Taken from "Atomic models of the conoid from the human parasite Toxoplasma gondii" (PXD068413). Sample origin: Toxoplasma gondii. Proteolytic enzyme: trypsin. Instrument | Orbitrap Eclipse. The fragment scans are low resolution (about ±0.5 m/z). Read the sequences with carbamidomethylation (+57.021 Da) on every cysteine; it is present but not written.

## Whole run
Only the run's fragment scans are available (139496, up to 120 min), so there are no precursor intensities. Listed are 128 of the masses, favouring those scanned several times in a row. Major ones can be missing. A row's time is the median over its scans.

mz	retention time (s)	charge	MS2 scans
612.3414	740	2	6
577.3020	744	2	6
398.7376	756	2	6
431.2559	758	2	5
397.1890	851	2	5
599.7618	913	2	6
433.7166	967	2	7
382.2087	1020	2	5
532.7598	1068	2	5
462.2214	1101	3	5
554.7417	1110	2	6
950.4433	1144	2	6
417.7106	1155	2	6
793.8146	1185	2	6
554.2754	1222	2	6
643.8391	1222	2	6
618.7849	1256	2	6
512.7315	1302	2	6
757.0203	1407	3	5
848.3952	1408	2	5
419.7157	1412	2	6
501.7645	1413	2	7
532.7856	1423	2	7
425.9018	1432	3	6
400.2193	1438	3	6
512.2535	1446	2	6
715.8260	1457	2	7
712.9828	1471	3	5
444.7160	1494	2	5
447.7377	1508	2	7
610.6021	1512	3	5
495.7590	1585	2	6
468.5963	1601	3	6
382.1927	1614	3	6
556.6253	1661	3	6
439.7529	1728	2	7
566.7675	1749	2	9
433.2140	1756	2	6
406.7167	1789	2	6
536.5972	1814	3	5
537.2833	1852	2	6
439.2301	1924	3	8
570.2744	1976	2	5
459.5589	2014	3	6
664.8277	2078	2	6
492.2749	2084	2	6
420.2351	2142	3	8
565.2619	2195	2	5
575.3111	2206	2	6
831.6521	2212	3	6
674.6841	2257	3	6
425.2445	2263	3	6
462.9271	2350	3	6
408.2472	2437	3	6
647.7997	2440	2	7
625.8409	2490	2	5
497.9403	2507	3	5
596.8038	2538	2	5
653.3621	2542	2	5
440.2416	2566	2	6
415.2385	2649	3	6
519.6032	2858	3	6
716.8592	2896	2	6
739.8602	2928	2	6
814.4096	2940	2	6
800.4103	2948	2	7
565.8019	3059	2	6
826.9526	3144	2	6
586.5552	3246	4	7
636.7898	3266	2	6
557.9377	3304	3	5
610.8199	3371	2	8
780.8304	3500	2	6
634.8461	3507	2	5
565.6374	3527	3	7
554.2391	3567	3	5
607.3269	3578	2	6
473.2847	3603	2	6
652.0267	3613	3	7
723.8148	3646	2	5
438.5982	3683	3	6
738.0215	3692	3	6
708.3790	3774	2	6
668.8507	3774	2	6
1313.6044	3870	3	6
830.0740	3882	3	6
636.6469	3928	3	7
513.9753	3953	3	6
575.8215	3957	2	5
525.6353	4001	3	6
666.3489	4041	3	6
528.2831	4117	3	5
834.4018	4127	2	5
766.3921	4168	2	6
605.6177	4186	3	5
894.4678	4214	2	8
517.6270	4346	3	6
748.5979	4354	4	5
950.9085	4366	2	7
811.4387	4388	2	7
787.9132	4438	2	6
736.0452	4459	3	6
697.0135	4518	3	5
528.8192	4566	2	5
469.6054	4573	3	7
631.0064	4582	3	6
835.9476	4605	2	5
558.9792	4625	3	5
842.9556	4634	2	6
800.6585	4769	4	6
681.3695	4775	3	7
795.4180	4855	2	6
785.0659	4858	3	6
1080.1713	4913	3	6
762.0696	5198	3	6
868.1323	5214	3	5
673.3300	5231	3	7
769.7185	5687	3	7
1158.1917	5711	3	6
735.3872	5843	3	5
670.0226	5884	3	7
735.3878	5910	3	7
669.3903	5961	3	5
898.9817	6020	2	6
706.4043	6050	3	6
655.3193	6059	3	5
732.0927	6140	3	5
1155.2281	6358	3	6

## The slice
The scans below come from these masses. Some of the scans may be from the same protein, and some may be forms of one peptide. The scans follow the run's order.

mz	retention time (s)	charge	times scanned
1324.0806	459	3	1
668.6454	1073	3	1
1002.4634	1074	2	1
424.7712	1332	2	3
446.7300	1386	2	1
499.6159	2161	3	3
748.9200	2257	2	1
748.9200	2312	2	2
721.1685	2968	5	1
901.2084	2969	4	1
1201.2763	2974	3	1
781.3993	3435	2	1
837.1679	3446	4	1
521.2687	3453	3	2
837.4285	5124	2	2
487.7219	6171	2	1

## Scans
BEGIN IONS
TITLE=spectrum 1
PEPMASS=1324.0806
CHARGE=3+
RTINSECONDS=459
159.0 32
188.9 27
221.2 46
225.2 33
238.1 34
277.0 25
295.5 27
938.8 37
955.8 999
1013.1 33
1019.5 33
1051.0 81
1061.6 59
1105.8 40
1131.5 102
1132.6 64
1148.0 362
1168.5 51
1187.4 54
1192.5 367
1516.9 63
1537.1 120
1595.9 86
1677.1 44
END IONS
Fragment annotation: nothing assigned
Ranked matches: unassigned

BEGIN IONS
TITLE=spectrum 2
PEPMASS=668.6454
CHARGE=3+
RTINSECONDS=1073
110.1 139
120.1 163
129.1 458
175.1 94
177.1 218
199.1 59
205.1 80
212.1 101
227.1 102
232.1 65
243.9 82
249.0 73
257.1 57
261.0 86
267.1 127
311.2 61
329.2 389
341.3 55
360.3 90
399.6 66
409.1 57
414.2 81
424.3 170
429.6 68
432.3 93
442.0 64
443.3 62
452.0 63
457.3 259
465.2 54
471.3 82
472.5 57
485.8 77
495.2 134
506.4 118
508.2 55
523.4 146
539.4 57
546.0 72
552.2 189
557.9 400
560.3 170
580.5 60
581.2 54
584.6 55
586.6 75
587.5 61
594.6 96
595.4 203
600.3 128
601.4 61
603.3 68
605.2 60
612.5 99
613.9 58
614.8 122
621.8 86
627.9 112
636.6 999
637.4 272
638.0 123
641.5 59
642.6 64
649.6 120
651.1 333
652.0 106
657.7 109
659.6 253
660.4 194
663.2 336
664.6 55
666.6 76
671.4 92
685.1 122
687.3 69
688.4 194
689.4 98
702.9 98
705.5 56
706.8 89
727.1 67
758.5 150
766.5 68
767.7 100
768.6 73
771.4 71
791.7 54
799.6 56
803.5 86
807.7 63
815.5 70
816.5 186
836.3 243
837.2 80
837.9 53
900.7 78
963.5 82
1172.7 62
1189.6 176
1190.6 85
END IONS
Fragment annotation:
175.1 y1 +R
432.3 y3 +QE
560.3 y4 +Q
688.4 y5 +Q
816.5 y6 +Q
963.5 y7 +F
1189.6 y9 +PE
659.6 y10++ +K
702.9 y11++ +S
767.7 y12++ +E
836.3 y13++ +H
557.9 y13+++
900.7 y14++ +E
205.1 b2 +GF
471.3 b4 +EH
600.3 b5 +E
687.3 b6 +S
815.5 b7 +K
758.5 y12-H2O++
177.1 a2
110.1 imm. H
120.1 imm. F
601.4 b5 13C
689.4 y5 13C
1190.6 y9 13C
Ranked matches: {"GFEHESKPEFQQQQER": 0.99}
Source protein: Splicing factor U2AF protein (TGME49_308920, A0A125YHH5)

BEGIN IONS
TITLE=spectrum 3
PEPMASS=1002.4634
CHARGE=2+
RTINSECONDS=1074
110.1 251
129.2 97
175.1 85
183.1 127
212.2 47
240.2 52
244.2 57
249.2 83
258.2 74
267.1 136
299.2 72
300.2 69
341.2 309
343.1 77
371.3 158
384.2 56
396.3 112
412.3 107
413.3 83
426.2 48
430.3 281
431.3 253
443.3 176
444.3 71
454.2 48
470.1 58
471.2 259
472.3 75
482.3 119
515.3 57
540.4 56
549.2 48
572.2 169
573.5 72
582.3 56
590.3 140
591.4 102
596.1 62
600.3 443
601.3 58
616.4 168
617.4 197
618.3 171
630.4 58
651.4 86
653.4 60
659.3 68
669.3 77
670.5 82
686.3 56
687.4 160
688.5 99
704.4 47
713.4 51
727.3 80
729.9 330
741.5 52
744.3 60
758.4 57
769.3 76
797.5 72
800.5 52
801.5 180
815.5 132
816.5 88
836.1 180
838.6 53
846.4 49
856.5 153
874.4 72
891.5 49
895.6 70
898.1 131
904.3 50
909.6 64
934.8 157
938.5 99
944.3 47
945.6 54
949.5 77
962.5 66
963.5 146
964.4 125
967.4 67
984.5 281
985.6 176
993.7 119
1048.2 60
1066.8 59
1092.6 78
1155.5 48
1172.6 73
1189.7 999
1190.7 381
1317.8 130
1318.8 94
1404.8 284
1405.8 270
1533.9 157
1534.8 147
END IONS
The same neutral mass as scan 2, at another charge and at about the same time. Shared peaks include that scan's b6, b7, y1, y5, y6, y7, y9 and y13++.
Fragment annotation:
175.1 y1 +R
688.5 y5
816.5 y6 +Q
963.5 y7 +F
1092.6 y8 +E
1189.7 y9 +P
1317.8 y10 +K
1404.8 y11 +S
1533.9 y12 +E
836.1 y13++ +H
471.2 b4
600.3 b5 +E
687.4 b6 +S
815.5 b7 +K
670.5 y5-H2O
945.6 y7-H2O
1172.6 y9-NH3
454.2 b4-NH3
582.3 b5-H2O
669.3 b6-H2O
797.5 b7-H2O
895.6 b8-NH3
443.3 a4
572.2 a5
993.7 precursor-H2O++
110.1 imm. H
472.3 b4 13C
601.3 b5 13C
1190.7 y9 13C
1318.8 y10 13C
1405.8 y11 13C
1534.8 y12 13C
Ranked matches: {"GFEHESKPEFQQQQER": 0.99}
Source protein: Splicing factor U2AF protein (TGME49_308920, A0A125YHH5)

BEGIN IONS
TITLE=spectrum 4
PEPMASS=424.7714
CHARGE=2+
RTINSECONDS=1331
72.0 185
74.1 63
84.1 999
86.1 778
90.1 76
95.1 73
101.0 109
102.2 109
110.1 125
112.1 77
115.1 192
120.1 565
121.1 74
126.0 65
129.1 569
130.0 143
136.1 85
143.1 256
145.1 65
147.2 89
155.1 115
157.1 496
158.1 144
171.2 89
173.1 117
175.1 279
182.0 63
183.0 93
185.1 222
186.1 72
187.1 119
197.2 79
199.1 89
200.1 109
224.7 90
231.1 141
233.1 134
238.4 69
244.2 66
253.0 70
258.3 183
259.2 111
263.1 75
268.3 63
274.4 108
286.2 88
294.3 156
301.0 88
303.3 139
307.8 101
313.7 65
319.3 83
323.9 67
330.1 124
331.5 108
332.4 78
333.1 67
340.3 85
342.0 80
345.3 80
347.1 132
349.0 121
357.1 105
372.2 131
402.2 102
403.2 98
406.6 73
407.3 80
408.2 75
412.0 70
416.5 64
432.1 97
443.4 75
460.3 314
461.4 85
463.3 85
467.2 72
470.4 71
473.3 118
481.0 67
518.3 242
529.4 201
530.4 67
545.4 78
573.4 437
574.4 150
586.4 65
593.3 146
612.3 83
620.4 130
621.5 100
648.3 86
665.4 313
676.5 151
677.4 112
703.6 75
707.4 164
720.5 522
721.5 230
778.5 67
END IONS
Fragment annotation:
175.1 y1 +R
347.1 y3 +TA
460.3 y4 +L
573.4 y5 +L
720.5 y6 +F
157.1 y1-H2O
330.1 y3-NH3
443.4 y4-NH3
258.3 b2-H2O
372.2 b3-NH3
586.4 b5-NH3
101.0 a1
86.1 imm. L/I
120.1 imm. F
461.4 y4 13C
574.4 y5 13C
721.5 y6 13C
Ranked matches: {"KFLLTAR": 0.98}
Source protein: Ribosomal protein RPL38 (RPL38, A0A125YR21)

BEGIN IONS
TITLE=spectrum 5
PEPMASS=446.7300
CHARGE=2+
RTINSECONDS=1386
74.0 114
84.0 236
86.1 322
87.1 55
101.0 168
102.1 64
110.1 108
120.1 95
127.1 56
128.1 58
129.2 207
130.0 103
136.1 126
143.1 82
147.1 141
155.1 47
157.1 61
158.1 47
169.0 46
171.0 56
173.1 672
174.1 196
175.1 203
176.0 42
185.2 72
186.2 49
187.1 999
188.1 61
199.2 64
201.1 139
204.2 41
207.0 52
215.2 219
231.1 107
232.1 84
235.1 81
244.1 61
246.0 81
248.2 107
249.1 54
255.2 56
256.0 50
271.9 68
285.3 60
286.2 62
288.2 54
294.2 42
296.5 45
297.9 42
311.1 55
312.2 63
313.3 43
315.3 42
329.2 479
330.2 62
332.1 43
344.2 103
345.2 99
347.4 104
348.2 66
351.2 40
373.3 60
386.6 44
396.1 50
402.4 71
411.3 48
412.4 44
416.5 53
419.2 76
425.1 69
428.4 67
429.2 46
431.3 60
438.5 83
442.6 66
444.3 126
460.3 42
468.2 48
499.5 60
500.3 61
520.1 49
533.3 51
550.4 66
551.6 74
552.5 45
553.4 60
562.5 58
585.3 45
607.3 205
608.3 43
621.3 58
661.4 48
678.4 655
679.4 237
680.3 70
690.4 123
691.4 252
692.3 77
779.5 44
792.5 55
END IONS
Fragment annotation:
175.1 y1 +R
329.2 y3 +GP
444.3 y4 +D
607.3 y5 +Y
678.4 y6 +A
215.2 b2 +TL
286.2 b3 +A
621.3 b6 +YDG
255.2 y2-NH3
312.2 y3-NH3
661.4 y6-NH3
431.3 b4-H2O
74.0 a1
187.1 a2
690.4 a7
86.1 imm. L/I
136.1 imm. Y
608.3 y5 13C
679.4 y6 13C
Ranked matches: {"TLAYDGPR": 0.99}
Source protein: Splicing factor U2AF protein (TGME49_308920, A0A125YHH5)

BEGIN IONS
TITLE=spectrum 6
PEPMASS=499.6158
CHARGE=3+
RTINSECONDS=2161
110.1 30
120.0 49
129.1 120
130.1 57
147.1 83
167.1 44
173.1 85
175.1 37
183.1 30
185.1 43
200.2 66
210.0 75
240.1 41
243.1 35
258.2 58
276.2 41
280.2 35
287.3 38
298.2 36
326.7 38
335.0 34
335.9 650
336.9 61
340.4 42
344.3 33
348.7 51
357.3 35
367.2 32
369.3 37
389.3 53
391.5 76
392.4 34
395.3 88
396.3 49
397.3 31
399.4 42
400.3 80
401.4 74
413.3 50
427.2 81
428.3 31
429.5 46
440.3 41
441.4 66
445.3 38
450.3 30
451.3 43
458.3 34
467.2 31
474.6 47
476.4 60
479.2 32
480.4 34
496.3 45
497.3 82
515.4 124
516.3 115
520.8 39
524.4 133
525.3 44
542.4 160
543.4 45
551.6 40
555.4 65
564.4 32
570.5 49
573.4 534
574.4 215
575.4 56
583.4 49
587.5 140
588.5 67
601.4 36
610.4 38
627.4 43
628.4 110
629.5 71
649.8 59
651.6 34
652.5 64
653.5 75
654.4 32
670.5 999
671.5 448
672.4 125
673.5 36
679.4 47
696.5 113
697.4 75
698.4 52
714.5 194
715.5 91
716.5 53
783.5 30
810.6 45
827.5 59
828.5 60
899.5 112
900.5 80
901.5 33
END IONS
Fragment annotation:
147.1 y1 +K
276.2 y2 +E
389.3 y3 +L
476.4 y4 +S
573.4 y5 +P
670.5 y6 +P
335.9 y6++
783.5 y7 +L
200.2 b2 +AQ
441.4 b4 +KL
570.5 b5 +E
627.4 b6 +G
714.5 b7 +S
827.5 b8 +L
129.1 y1-H2O
696.5 b7-H2O
542.4 a5
574.4 y5 13C
671.5 y6 13C
715.5 b7 13C
Ranked matches: {"AQKLEGSLPPSLEK": 0.99}
Source protein: Ribosomal protein RPL38 (RPL38, A0A125YR21)

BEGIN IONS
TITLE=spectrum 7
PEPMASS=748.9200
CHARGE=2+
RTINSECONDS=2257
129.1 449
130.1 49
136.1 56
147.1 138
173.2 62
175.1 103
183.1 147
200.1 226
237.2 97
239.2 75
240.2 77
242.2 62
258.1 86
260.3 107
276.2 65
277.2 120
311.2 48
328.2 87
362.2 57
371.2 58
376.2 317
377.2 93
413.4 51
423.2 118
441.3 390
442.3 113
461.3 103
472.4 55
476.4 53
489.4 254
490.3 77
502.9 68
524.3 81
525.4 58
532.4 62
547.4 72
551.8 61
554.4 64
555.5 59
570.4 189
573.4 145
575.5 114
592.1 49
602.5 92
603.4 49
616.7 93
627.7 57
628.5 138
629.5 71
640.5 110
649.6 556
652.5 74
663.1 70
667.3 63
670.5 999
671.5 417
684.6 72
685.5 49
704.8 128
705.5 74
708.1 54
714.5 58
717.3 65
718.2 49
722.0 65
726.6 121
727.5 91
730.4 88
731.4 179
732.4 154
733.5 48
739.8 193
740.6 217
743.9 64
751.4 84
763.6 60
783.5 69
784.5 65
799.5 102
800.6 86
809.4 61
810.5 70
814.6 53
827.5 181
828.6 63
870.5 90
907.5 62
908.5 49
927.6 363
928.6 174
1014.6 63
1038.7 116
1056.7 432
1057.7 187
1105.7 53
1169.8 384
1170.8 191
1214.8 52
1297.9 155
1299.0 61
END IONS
The same neutral mass as scan 6, in a different charge state, but 2 min later. The peaks in common include that scan's b7, b8, y1, y2, y4, y5, y6 and y7.
Fragment annotation:
147.1 y1 +K
276.2 y2 +E
476.4 y4 +SL
573.4 y5 +P
670.5 y6 +P
783.5 y7 +L
870.5 y8 +S
927.6 y9 +G
1056.7 y10 +E
1169.8 y11 +L
1297.9 y12 +K
649.6 y12++
200.1 b2 +AQ
328.2 b3 +K
441.3 b4 +L
570.4 b5 +E
714.5 b7 +GS
827.5 b8 +L
129.1 y1-H2O
258.1 y2-H2O
371.2 y3-H2O
652.5 y6-H2O
1038.7 y10-H2O
640.5 y12-H2O++
183.1 b2-NH3
311.2 b3-NH3
809.4 b8-H2O
810.5 b8-NH3
907.5 b9-NH3
413.4 a4
799.5 a8
442.3 b4 13C
671.5 y6 13C
828.6 b8 13C
928.6 y9 13C
1057.7 y10 13C
1170.8 y11 13C
1299.0 y12 13C
Ranked matches: {"AQKLEGSLPPSLEK": 0.99}
Source protein: Ribosomal protein RPL38 (RPL38, A0A125YR21)

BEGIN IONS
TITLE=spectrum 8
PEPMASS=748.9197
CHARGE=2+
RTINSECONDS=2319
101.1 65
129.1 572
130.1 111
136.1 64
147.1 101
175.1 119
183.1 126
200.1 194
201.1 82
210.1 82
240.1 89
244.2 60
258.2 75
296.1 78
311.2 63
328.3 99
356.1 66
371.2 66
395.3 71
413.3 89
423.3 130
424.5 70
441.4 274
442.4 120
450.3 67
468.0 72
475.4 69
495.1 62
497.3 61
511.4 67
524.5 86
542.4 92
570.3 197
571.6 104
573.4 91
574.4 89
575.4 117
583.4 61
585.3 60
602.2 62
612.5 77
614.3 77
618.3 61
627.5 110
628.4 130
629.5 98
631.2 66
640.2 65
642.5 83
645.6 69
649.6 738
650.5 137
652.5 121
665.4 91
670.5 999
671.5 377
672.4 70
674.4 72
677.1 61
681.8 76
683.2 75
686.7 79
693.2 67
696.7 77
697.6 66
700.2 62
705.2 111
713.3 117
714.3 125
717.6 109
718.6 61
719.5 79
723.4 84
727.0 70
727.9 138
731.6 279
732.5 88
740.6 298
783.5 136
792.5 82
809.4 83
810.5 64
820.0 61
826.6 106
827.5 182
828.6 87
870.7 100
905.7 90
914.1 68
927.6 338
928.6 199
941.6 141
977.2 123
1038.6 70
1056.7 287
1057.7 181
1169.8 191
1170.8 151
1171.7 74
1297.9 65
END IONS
Same precursor as scan 7. Shared peaks include scan 7's y6, y7, y8, y9, y10, y11, y12 and y12++.
Fragment annotation:
147.1 y1 +K
573.4 y5
670.5 y6 +P
783.5 y7 +L
870.7 y8 +S
927.6 y9 +G
1056.7 y10 +E
1169.8 y11 +L
1297.9 y12 +K
649.6 y12++
200.1 b2 +AQ
328.3 b3 +K
441.4 b4 +L
570.3 b5 +E
627.5 b6 +G
714.3 b7 +S
827.5 b8 +L
129.1 y1-H2O
258.2 y2-H2O
371.2 y3-H2O
652.5 y6-H2O
1038.6 y10-H2O
183.1 b2-NH3
311.2 b3-NH3
423.3 b4-H2O
809.4 b8-H2O
413.3 a4
542.4 a5
671.5 y6 13C
828.6 b8 13C
928.6 y9 13C
1057.7 y10 13C
1170.8 y11 13C
Ranked matches: {"AQKLEGSLPPSLEK": 0.99}
Source protein: Ribosomal protein RPL38 (RPL38, A0A125YR21)

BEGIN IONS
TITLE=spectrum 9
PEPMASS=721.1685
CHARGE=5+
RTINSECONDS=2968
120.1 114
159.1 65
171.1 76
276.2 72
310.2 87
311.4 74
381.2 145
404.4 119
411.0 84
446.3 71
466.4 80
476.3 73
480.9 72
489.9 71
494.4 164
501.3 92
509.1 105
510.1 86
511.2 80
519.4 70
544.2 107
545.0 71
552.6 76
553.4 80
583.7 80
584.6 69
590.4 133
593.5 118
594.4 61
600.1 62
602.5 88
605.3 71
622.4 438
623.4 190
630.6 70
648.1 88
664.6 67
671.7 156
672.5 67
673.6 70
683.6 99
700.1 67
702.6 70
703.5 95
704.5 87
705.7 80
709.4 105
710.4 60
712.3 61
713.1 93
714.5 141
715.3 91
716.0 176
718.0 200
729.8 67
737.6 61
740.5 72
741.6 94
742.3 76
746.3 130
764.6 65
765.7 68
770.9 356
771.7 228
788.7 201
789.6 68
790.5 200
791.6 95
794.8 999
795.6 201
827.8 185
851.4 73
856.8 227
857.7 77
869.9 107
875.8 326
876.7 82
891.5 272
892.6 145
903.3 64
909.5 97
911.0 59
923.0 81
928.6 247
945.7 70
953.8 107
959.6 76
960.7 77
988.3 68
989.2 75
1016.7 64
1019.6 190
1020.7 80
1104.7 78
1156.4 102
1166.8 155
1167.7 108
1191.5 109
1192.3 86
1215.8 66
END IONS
Fragment annotation:
276.2 y2 +TR
404.4 y3 +K
519.4 y4 +D
590.4 y5 +A
703.5 y6 +L
790.5 y7 +S
891.5 y8 +T
446.3 y8++
1019.6 y9 +Q
1166.8 y10 +F
648.1 y11++ +Q
683.6 y12++ +A
953.8 y18++
1191.5 y22++
794.8 y22+++
827.8 y23+++ +V
875.8 y25+++ +GS
909.5 y26+++ +T
310.2 b3 +ATH
381.2 b4 +A
494.4 b5 +L
622.4 b6 +Q
411.0 b8++ +PT
489.9 b10++ +GT
501.3 y4-H2O
476.3 b5-H2O
770.9 b16++ or y21+++
120.1 imm. F
623.4 b6 13C
791.6 y7 13C
892.6 y8 13C
1020.7 y9 13C
1167.7 y10 13C
Ranked matches: {"ATHALQPTGTGSVAFTRPGQGSNAQFQTSLADKTR": 0.99}
Source protein: Transmembrane protein (TGME49_310360, A0A125YSJ0)

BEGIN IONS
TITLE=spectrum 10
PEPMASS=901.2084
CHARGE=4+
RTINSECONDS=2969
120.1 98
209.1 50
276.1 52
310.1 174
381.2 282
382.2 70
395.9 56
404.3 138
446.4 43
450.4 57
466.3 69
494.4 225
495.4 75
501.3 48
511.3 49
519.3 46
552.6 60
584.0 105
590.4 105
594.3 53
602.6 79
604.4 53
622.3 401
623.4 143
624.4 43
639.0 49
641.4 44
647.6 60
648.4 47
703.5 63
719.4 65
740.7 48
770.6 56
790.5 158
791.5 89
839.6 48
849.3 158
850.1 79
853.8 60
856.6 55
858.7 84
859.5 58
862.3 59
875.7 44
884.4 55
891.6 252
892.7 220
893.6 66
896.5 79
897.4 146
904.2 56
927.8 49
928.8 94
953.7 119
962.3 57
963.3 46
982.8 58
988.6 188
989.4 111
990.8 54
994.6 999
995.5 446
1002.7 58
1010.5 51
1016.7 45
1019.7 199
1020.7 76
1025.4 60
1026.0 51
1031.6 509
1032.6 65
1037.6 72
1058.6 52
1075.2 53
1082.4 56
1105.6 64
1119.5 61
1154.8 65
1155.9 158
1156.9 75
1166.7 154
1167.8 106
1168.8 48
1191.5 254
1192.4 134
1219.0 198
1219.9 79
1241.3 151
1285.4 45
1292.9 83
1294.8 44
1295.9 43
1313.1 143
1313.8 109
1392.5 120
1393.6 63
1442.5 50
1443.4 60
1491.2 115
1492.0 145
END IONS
Same neutral mass as scan 9, at another charge and at about the same time. Shared peaks include that scan's y6, y7, y8, y8++, y9, y10, y18++ and y22++.
Fragment annotation:
276.1 y2 +TR
404.3 y3 +K
590.4 y5 +AD
703.5 y6 +L
790.5 y7 +S
891.6 y8 +T
446.4 y8++
1019.7 y9 +Q
1166.7 y10 +F
584.0 y10++
1294.8 y11 +Q
953.7 y18++
1031.6 y19++ +R
1155.9 y21++ +FT
1191.5 y22++ +A
1313.1 y25++ +GSV
1442.5 y28++ +TGT
1491.2 y29++ +P
994.6 y29+++
310.1 b3 +ATH
381.2 b4 +A
494.4 b5 +L
622.3 b6 +Q
719.4 b7 +P
849.3 b17++
1154.8 b24++
1219.0 b25++ +Q
604.4 b6-H2O
1105.6 b12-NH3
120.1 imm. F
382.2 b4 13C
495.4 b5 13C
623.4 b6 13C
791.5 y7 13C
1020.7 y9 13C
1167.8 y10 13C
1295.9 y11 13C
Ranked matches: {"ATHALQPTGTGSVAFTRPGQGSNAQFQTSLADKTR": 0.99}
Source protein: Transmembrane protein (TGME49_310360, A0A125YSJ0)

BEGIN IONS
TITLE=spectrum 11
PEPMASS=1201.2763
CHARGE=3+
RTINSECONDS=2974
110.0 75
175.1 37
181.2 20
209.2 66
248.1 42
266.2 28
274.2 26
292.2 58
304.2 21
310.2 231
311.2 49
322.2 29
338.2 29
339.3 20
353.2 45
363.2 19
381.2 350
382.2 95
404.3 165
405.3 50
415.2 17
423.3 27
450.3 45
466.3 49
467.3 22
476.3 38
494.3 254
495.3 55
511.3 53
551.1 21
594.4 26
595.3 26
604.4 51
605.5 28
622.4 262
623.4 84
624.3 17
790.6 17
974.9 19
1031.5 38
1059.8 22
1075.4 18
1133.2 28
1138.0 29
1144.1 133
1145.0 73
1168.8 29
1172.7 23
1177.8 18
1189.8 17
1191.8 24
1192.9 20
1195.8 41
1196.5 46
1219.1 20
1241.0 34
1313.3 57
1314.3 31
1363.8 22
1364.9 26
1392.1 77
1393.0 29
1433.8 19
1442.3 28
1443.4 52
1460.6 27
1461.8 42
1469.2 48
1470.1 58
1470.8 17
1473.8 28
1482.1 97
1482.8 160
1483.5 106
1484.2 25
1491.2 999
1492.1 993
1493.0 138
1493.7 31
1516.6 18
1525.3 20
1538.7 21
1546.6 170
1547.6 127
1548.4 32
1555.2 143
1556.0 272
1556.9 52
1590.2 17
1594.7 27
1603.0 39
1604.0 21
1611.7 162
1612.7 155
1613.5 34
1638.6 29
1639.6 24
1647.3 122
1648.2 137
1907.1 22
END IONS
The same neutral mass as scan 9, at another charge and at about the same time. The peaks in common include that scan's b3, b4, b5, b6 and y3.
Fragment annotation:
175.1 y1 +R
404.3 y3 +KT
1031.5 y19++
1442.3 y28++
1491.2 y29++ +P
1555.2 y30++ +Q
1611.7 y31++ +L
1647.3 y32++ +A
1144.1 y33+++ +H
310.2 b3 +ATH
381.2 b4 +A
494.3 b5 +L
622.4 b6 +Q
1461.8 y13-H2O
1482.1 y29-H2O++
292.2 b3-H2O
476.3 b5-H2O
604.4 b6-H2O
466.3 a5
594.4 a6
110.0 imm. H
382.2 b4 13C
405.3 y3 13C
495.3 b5 13C
623.4 b6 13C
Ranked matches: {"ATHALQPTGTGSVAFTRPGQGSNAQFQTSLADKTR": 0.90}
Source protein: Transmembrane protein (TGME49_310360, A0A125YSJ0)

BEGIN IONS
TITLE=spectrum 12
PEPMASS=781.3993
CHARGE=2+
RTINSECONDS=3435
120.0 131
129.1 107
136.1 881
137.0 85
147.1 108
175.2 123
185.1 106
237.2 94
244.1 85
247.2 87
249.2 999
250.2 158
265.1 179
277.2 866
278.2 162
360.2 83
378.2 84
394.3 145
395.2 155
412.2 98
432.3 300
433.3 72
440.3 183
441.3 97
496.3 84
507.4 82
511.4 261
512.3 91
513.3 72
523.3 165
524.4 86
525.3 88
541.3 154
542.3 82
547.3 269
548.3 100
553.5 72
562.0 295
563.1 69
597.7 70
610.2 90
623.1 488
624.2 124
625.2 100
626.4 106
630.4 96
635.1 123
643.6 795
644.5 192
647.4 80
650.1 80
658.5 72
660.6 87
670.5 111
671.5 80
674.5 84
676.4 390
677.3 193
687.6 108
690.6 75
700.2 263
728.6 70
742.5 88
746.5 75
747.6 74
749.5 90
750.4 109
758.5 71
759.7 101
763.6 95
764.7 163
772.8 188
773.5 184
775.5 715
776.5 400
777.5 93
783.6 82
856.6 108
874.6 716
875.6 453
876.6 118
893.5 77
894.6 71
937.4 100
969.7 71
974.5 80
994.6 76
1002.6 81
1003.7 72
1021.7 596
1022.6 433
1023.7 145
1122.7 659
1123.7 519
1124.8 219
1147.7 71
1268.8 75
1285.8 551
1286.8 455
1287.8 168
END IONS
Fragment annotation:
147.1 y1 +K
432.3 y3 +RE
547.3 y4 +D
676.4 y5 +E
775.5 y6 +V
874.6 y7 +V
1021.7 y8 +F
511.4 y8++
1122.7 y9 +T
562.0 y9++
1285.8 y10 +Y
643.6 y10++
277.2 b2 +YL
440.3 b3 +Y
541.3 b4 +T
658.5 y5-H2O
758.5 y6-NH3
856.6 y7-H2O
523.3 b4-H2O
670.5 b5-H2O
249.2 a2
412.2 a3
660.6 a5
772.8 precursor-H2O++
120.0 imm. F
433.3 y3 13C
548.3 y4 13C
677.3 y5 13C
776.5 y6 13C
875.6 y7 13C
1022.6 y8 13C
1123.7 y9 13C
Ranked matches: {"YLYTFVVEDREK": 0.99}
Source protein: Ribosomal protein RPL38 (RPL38, A0A125YR21)

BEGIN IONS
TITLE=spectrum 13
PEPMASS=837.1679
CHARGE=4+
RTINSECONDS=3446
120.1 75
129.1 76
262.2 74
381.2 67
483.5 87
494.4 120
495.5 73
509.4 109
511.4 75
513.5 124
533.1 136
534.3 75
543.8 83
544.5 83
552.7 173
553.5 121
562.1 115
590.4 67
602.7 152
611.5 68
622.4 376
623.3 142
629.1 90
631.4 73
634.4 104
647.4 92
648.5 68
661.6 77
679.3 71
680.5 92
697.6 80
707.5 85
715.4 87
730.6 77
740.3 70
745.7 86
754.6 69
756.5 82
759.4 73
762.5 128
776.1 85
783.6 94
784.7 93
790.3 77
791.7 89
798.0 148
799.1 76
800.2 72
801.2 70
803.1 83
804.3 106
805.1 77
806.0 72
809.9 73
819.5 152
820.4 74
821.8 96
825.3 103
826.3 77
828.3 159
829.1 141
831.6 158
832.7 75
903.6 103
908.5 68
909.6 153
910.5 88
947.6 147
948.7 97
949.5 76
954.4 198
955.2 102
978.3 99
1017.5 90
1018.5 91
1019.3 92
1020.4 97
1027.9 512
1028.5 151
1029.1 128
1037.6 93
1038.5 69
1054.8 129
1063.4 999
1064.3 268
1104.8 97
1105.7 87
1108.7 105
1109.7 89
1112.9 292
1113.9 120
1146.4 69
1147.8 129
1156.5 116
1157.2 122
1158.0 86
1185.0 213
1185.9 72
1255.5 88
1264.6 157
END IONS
Against scan 10, this peptide measures about 256.16 Da lighter. Recurring here: that scan's b4, b5 and b6. Shifted by that mass, divided by the ion's charge: scan 10's y18++ to 825.3 (y16++ here), y19++ to 903.6 (y17++ here), y21++ to 1027.9 (y19++ here), y22++ to 1063.4 (y20++ here), y25++ to 1185.0 (y23++ here).
Fragment annotation:
262.2 y2 +DK
634.4 y6
762.5 y7 +Q
909.6 y8 +F
1037.6 y9 +Q
1108.7 y10 +A
825.3 y16++
903.6 y17++ +R
954.4 y18++ +T
1027.9 y19++ +F
1063.4 y20++ +A
1112.9 y21++ +V
1156.5 y22++ +S
1185.0 y23++ +G
790.3 y23+++
381.2 b4
494.4 b5 +L
622.4 b6 +Q
562.1 b12++
611.5 b13++ +V
1029.1 b31+++
129.1 y1-H2O
1017.5 b11-H2O
120.1 imm. F
623.3 b6 13C
910.5 y8 13C
1038.5 y9 13C
1109.7 y10 13C
Ranked matches: {"ATHALQPTGTGSVAFTRPGQGSN(deam)AQFQTSLADK": 0.60, "ATHALQPTGTGSVAFTRPGQGSNAQ(deam)FQTSLADK": 0.20, "ATHALQPTGTGSVAFTRPGQ(deam)GSNAQFQTSLADK": 0.05}
The fragments leave the site open.
Source protein: Transmembrane protein (TGME49_310360, A0A125YSJ0)

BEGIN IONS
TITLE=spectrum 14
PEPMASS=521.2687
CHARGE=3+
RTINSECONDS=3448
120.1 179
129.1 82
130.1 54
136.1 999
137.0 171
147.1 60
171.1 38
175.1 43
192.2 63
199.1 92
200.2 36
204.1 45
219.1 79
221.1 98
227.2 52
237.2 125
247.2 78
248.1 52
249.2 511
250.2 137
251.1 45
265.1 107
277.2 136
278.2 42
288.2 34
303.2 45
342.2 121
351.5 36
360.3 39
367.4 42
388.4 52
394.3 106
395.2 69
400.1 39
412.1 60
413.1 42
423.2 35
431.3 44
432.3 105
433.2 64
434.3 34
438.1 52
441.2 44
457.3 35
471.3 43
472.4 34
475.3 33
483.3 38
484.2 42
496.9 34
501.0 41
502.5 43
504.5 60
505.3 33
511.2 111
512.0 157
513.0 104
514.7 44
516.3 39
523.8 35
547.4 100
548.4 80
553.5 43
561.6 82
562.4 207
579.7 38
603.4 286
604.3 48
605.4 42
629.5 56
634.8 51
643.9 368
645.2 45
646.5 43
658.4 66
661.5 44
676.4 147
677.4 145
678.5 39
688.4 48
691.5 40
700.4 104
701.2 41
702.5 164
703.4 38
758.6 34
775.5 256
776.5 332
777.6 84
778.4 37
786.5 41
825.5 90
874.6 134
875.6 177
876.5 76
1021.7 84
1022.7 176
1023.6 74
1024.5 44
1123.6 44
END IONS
Same neutral mass as scan 12, at another charge and at about the same time. Shared peaks include scan 12's b2, y3, y4, y5, y6, y7, y8 and y8++.
Fragment annotation:
432.3 y3 +REK
547.4 y4 +D
676.4 y5 +E
775.5 y6 +V
388.4 y6++
874.6 y7 +V
1021.7 y8 +F
511.2 y8++
277.2 b2 +YL
688.4 b5 +YTF
394.3 b6++ +V
129.1 y1-H2O
658.4 y5-H2O
249.2 a2
120.1 imm. F
136.1 imm. Y
Ranked matches: {"YLYTFVVEDREK": 0.99}
Source protein: Ribosomal protein RPL38 (RPL38, A0A125YR21)

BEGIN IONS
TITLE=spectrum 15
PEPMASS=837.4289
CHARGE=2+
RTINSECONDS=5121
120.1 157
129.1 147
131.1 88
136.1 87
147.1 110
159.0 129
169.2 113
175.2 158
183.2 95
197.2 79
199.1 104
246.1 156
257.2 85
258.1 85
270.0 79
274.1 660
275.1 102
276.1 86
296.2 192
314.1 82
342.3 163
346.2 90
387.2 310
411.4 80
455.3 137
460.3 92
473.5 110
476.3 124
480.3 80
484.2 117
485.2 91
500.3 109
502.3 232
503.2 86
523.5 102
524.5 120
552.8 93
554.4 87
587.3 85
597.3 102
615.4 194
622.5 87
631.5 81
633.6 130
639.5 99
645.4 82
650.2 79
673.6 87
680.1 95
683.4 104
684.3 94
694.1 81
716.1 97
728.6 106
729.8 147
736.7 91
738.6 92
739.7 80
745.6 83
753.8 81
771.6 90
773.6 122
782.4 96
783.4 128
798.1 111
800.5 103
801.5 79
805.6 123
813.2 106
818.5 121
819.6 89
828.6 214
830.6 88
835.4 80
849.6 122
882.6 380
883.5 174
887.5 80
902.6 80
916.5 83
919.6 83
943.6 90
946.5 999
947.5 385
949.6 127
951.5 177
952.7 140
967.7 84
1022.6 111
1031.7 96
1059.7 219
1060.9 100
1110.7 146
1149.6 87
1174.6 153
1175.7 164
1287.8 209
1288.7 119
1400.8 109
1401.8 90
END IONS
Fragment annotation:
147.1 y1 +K
849.6 y7
946.5 y8 +P
1059.7 y9 +L
1174.6 y10 +D
1287.8 y11 +L
1400.8 y12 +I
274.1 b2 +LC
387.2 b3 +I
500.3 b4 +L
615.4 b5 +D
728.6 b6 +L
129.1 y1-H2O
597.3 b5-H2O
246.1 a2
828.6 precursor-H2O++
947.5 y8 13C
1060.9 y9 13C
1288.7 y11 13C
1401.8 y12 13C
Ranked matches: {"LCILDLPPLM(ox)SEEK": 0.99}
Source protein: Splicing factor U2AF protein (TGME49_308920, A0A125YHH5)

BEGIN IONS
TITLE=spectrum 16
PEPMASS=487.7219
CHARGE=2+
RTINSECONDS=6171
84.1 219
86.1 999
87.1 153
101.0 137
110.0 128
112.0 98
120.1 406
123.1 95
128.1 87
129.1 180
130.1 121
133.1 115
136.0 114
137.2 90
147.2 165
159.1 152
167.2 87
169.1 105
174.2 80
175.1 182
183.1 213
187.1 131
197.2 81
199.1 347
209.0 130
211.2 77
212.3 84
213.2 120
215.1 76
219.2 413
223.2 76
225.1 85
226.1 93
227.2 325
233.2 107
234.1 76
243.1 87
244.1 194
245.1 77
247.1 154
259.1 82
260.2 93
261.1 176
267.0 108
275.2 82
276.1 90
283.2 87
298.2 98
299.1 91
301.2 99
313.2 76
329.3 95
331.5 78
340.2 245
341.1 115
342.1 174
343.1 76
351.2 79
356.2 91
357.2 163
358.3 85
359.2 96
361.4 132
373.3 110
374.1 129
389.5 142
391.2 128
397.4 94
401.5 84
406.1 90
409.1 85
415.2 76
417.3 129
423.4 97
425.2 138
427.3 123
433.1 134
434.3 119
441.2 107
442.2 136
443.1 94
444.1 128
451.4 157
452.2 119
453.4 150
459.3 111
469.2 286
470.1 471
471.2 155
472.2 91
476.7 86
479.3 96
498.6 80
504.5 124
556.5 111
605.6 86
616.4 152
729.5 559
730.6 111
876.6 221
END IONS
Fragment annotation:
175.1 y1 +R
374.1 y3 +QA
187.1 b2 +AD
244.1 b3 +G
373.3 b4 +E
729.5 b7 +MPQ
169.1 b2-H2O
226.1 b3-H2O
159.1 a2
730.6 b7 13C
Ranked matches: {"ADGEMPQAR": 0.90}
Source protein: FPL domain-containing protein (TGME49_313590, S8ERD1)

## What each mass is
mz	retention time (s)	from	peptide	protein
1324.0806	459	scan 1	unknown	-
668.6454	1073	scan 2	GFEHESKPEFQQQQER	Splicing factor U2AF protein (A0A125YHH5)
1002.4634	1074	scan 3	GFEHESKPEFQQQQER	Splicing factor U2AF protein (A0A125YHH5)
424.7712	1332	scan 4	KFLLTAR	RPL38
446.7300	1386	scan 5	TLAYDGPR	Splicing factor U2AF protein (A0A125YHH5)
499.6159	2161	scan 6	AQKLEGSLPPSLEK	RPL38
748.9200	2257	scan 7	AQKLEGSLPPSLEK	RPL38
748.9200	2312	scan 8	AQKLEGSLPPSLEK	RPL38
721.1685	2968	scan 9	ATHALQPTGTGSVAFTRPGQGSNAQFQTSLADKTR	Transmembrane protein (A0A125YSJ0)
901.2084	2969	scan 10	ATHALQPTGTGSVAFTRPGQGSNAQFQTSLADKTR	Transmembrane protein (A0A125YSJ0)
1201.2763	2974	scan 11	ATHALQPTGTGSVAFTRPGQGSNAQFQTSLADKTR	Transmembrane protein (A0A125YSJ0)
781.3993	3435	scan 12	YLYTFVVEDREK	RPL38
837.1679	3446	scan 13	ATHALQPTGTGSVAFTRPGQGSN(deam)AQFQTSLADK (site uncertain)	Transmembrane protein (A0A125YSJ0)
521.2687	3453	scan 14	YLYTFVVEDREK	RPL38
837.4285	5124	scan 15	LCILDLPPLM(ox)SEEK	Splicing factor U2AF protein (A0A125YHH5)
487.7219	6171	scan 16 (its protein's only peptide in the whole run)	ADGEMPQAR	FPL domain-containing protein (S8ERD1) (rests on one peptide)

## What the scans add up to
- Scans 2, 3, 5 and 15: 3 peptides of Splicing factor U2AF protein (TGME49_308920, A0A125YHH5). These scans cover residues 371-384, 539-554 and 664-671 of its 770 residues.
- Scans 4, 6, 7, 8, 12 and 14: 3 peptides of Ribosomal protein RPL38 (RPL38, A0A125YR21). These scans cover residues 10-16 and 52-77 of its 84 residues.
- Scans 9, 10, 11 and 13: 2 peptides of Transmembrane protein (TGME49_310360, A0A125YSJ0). These scans cover residues 92-126 of its 224 residues.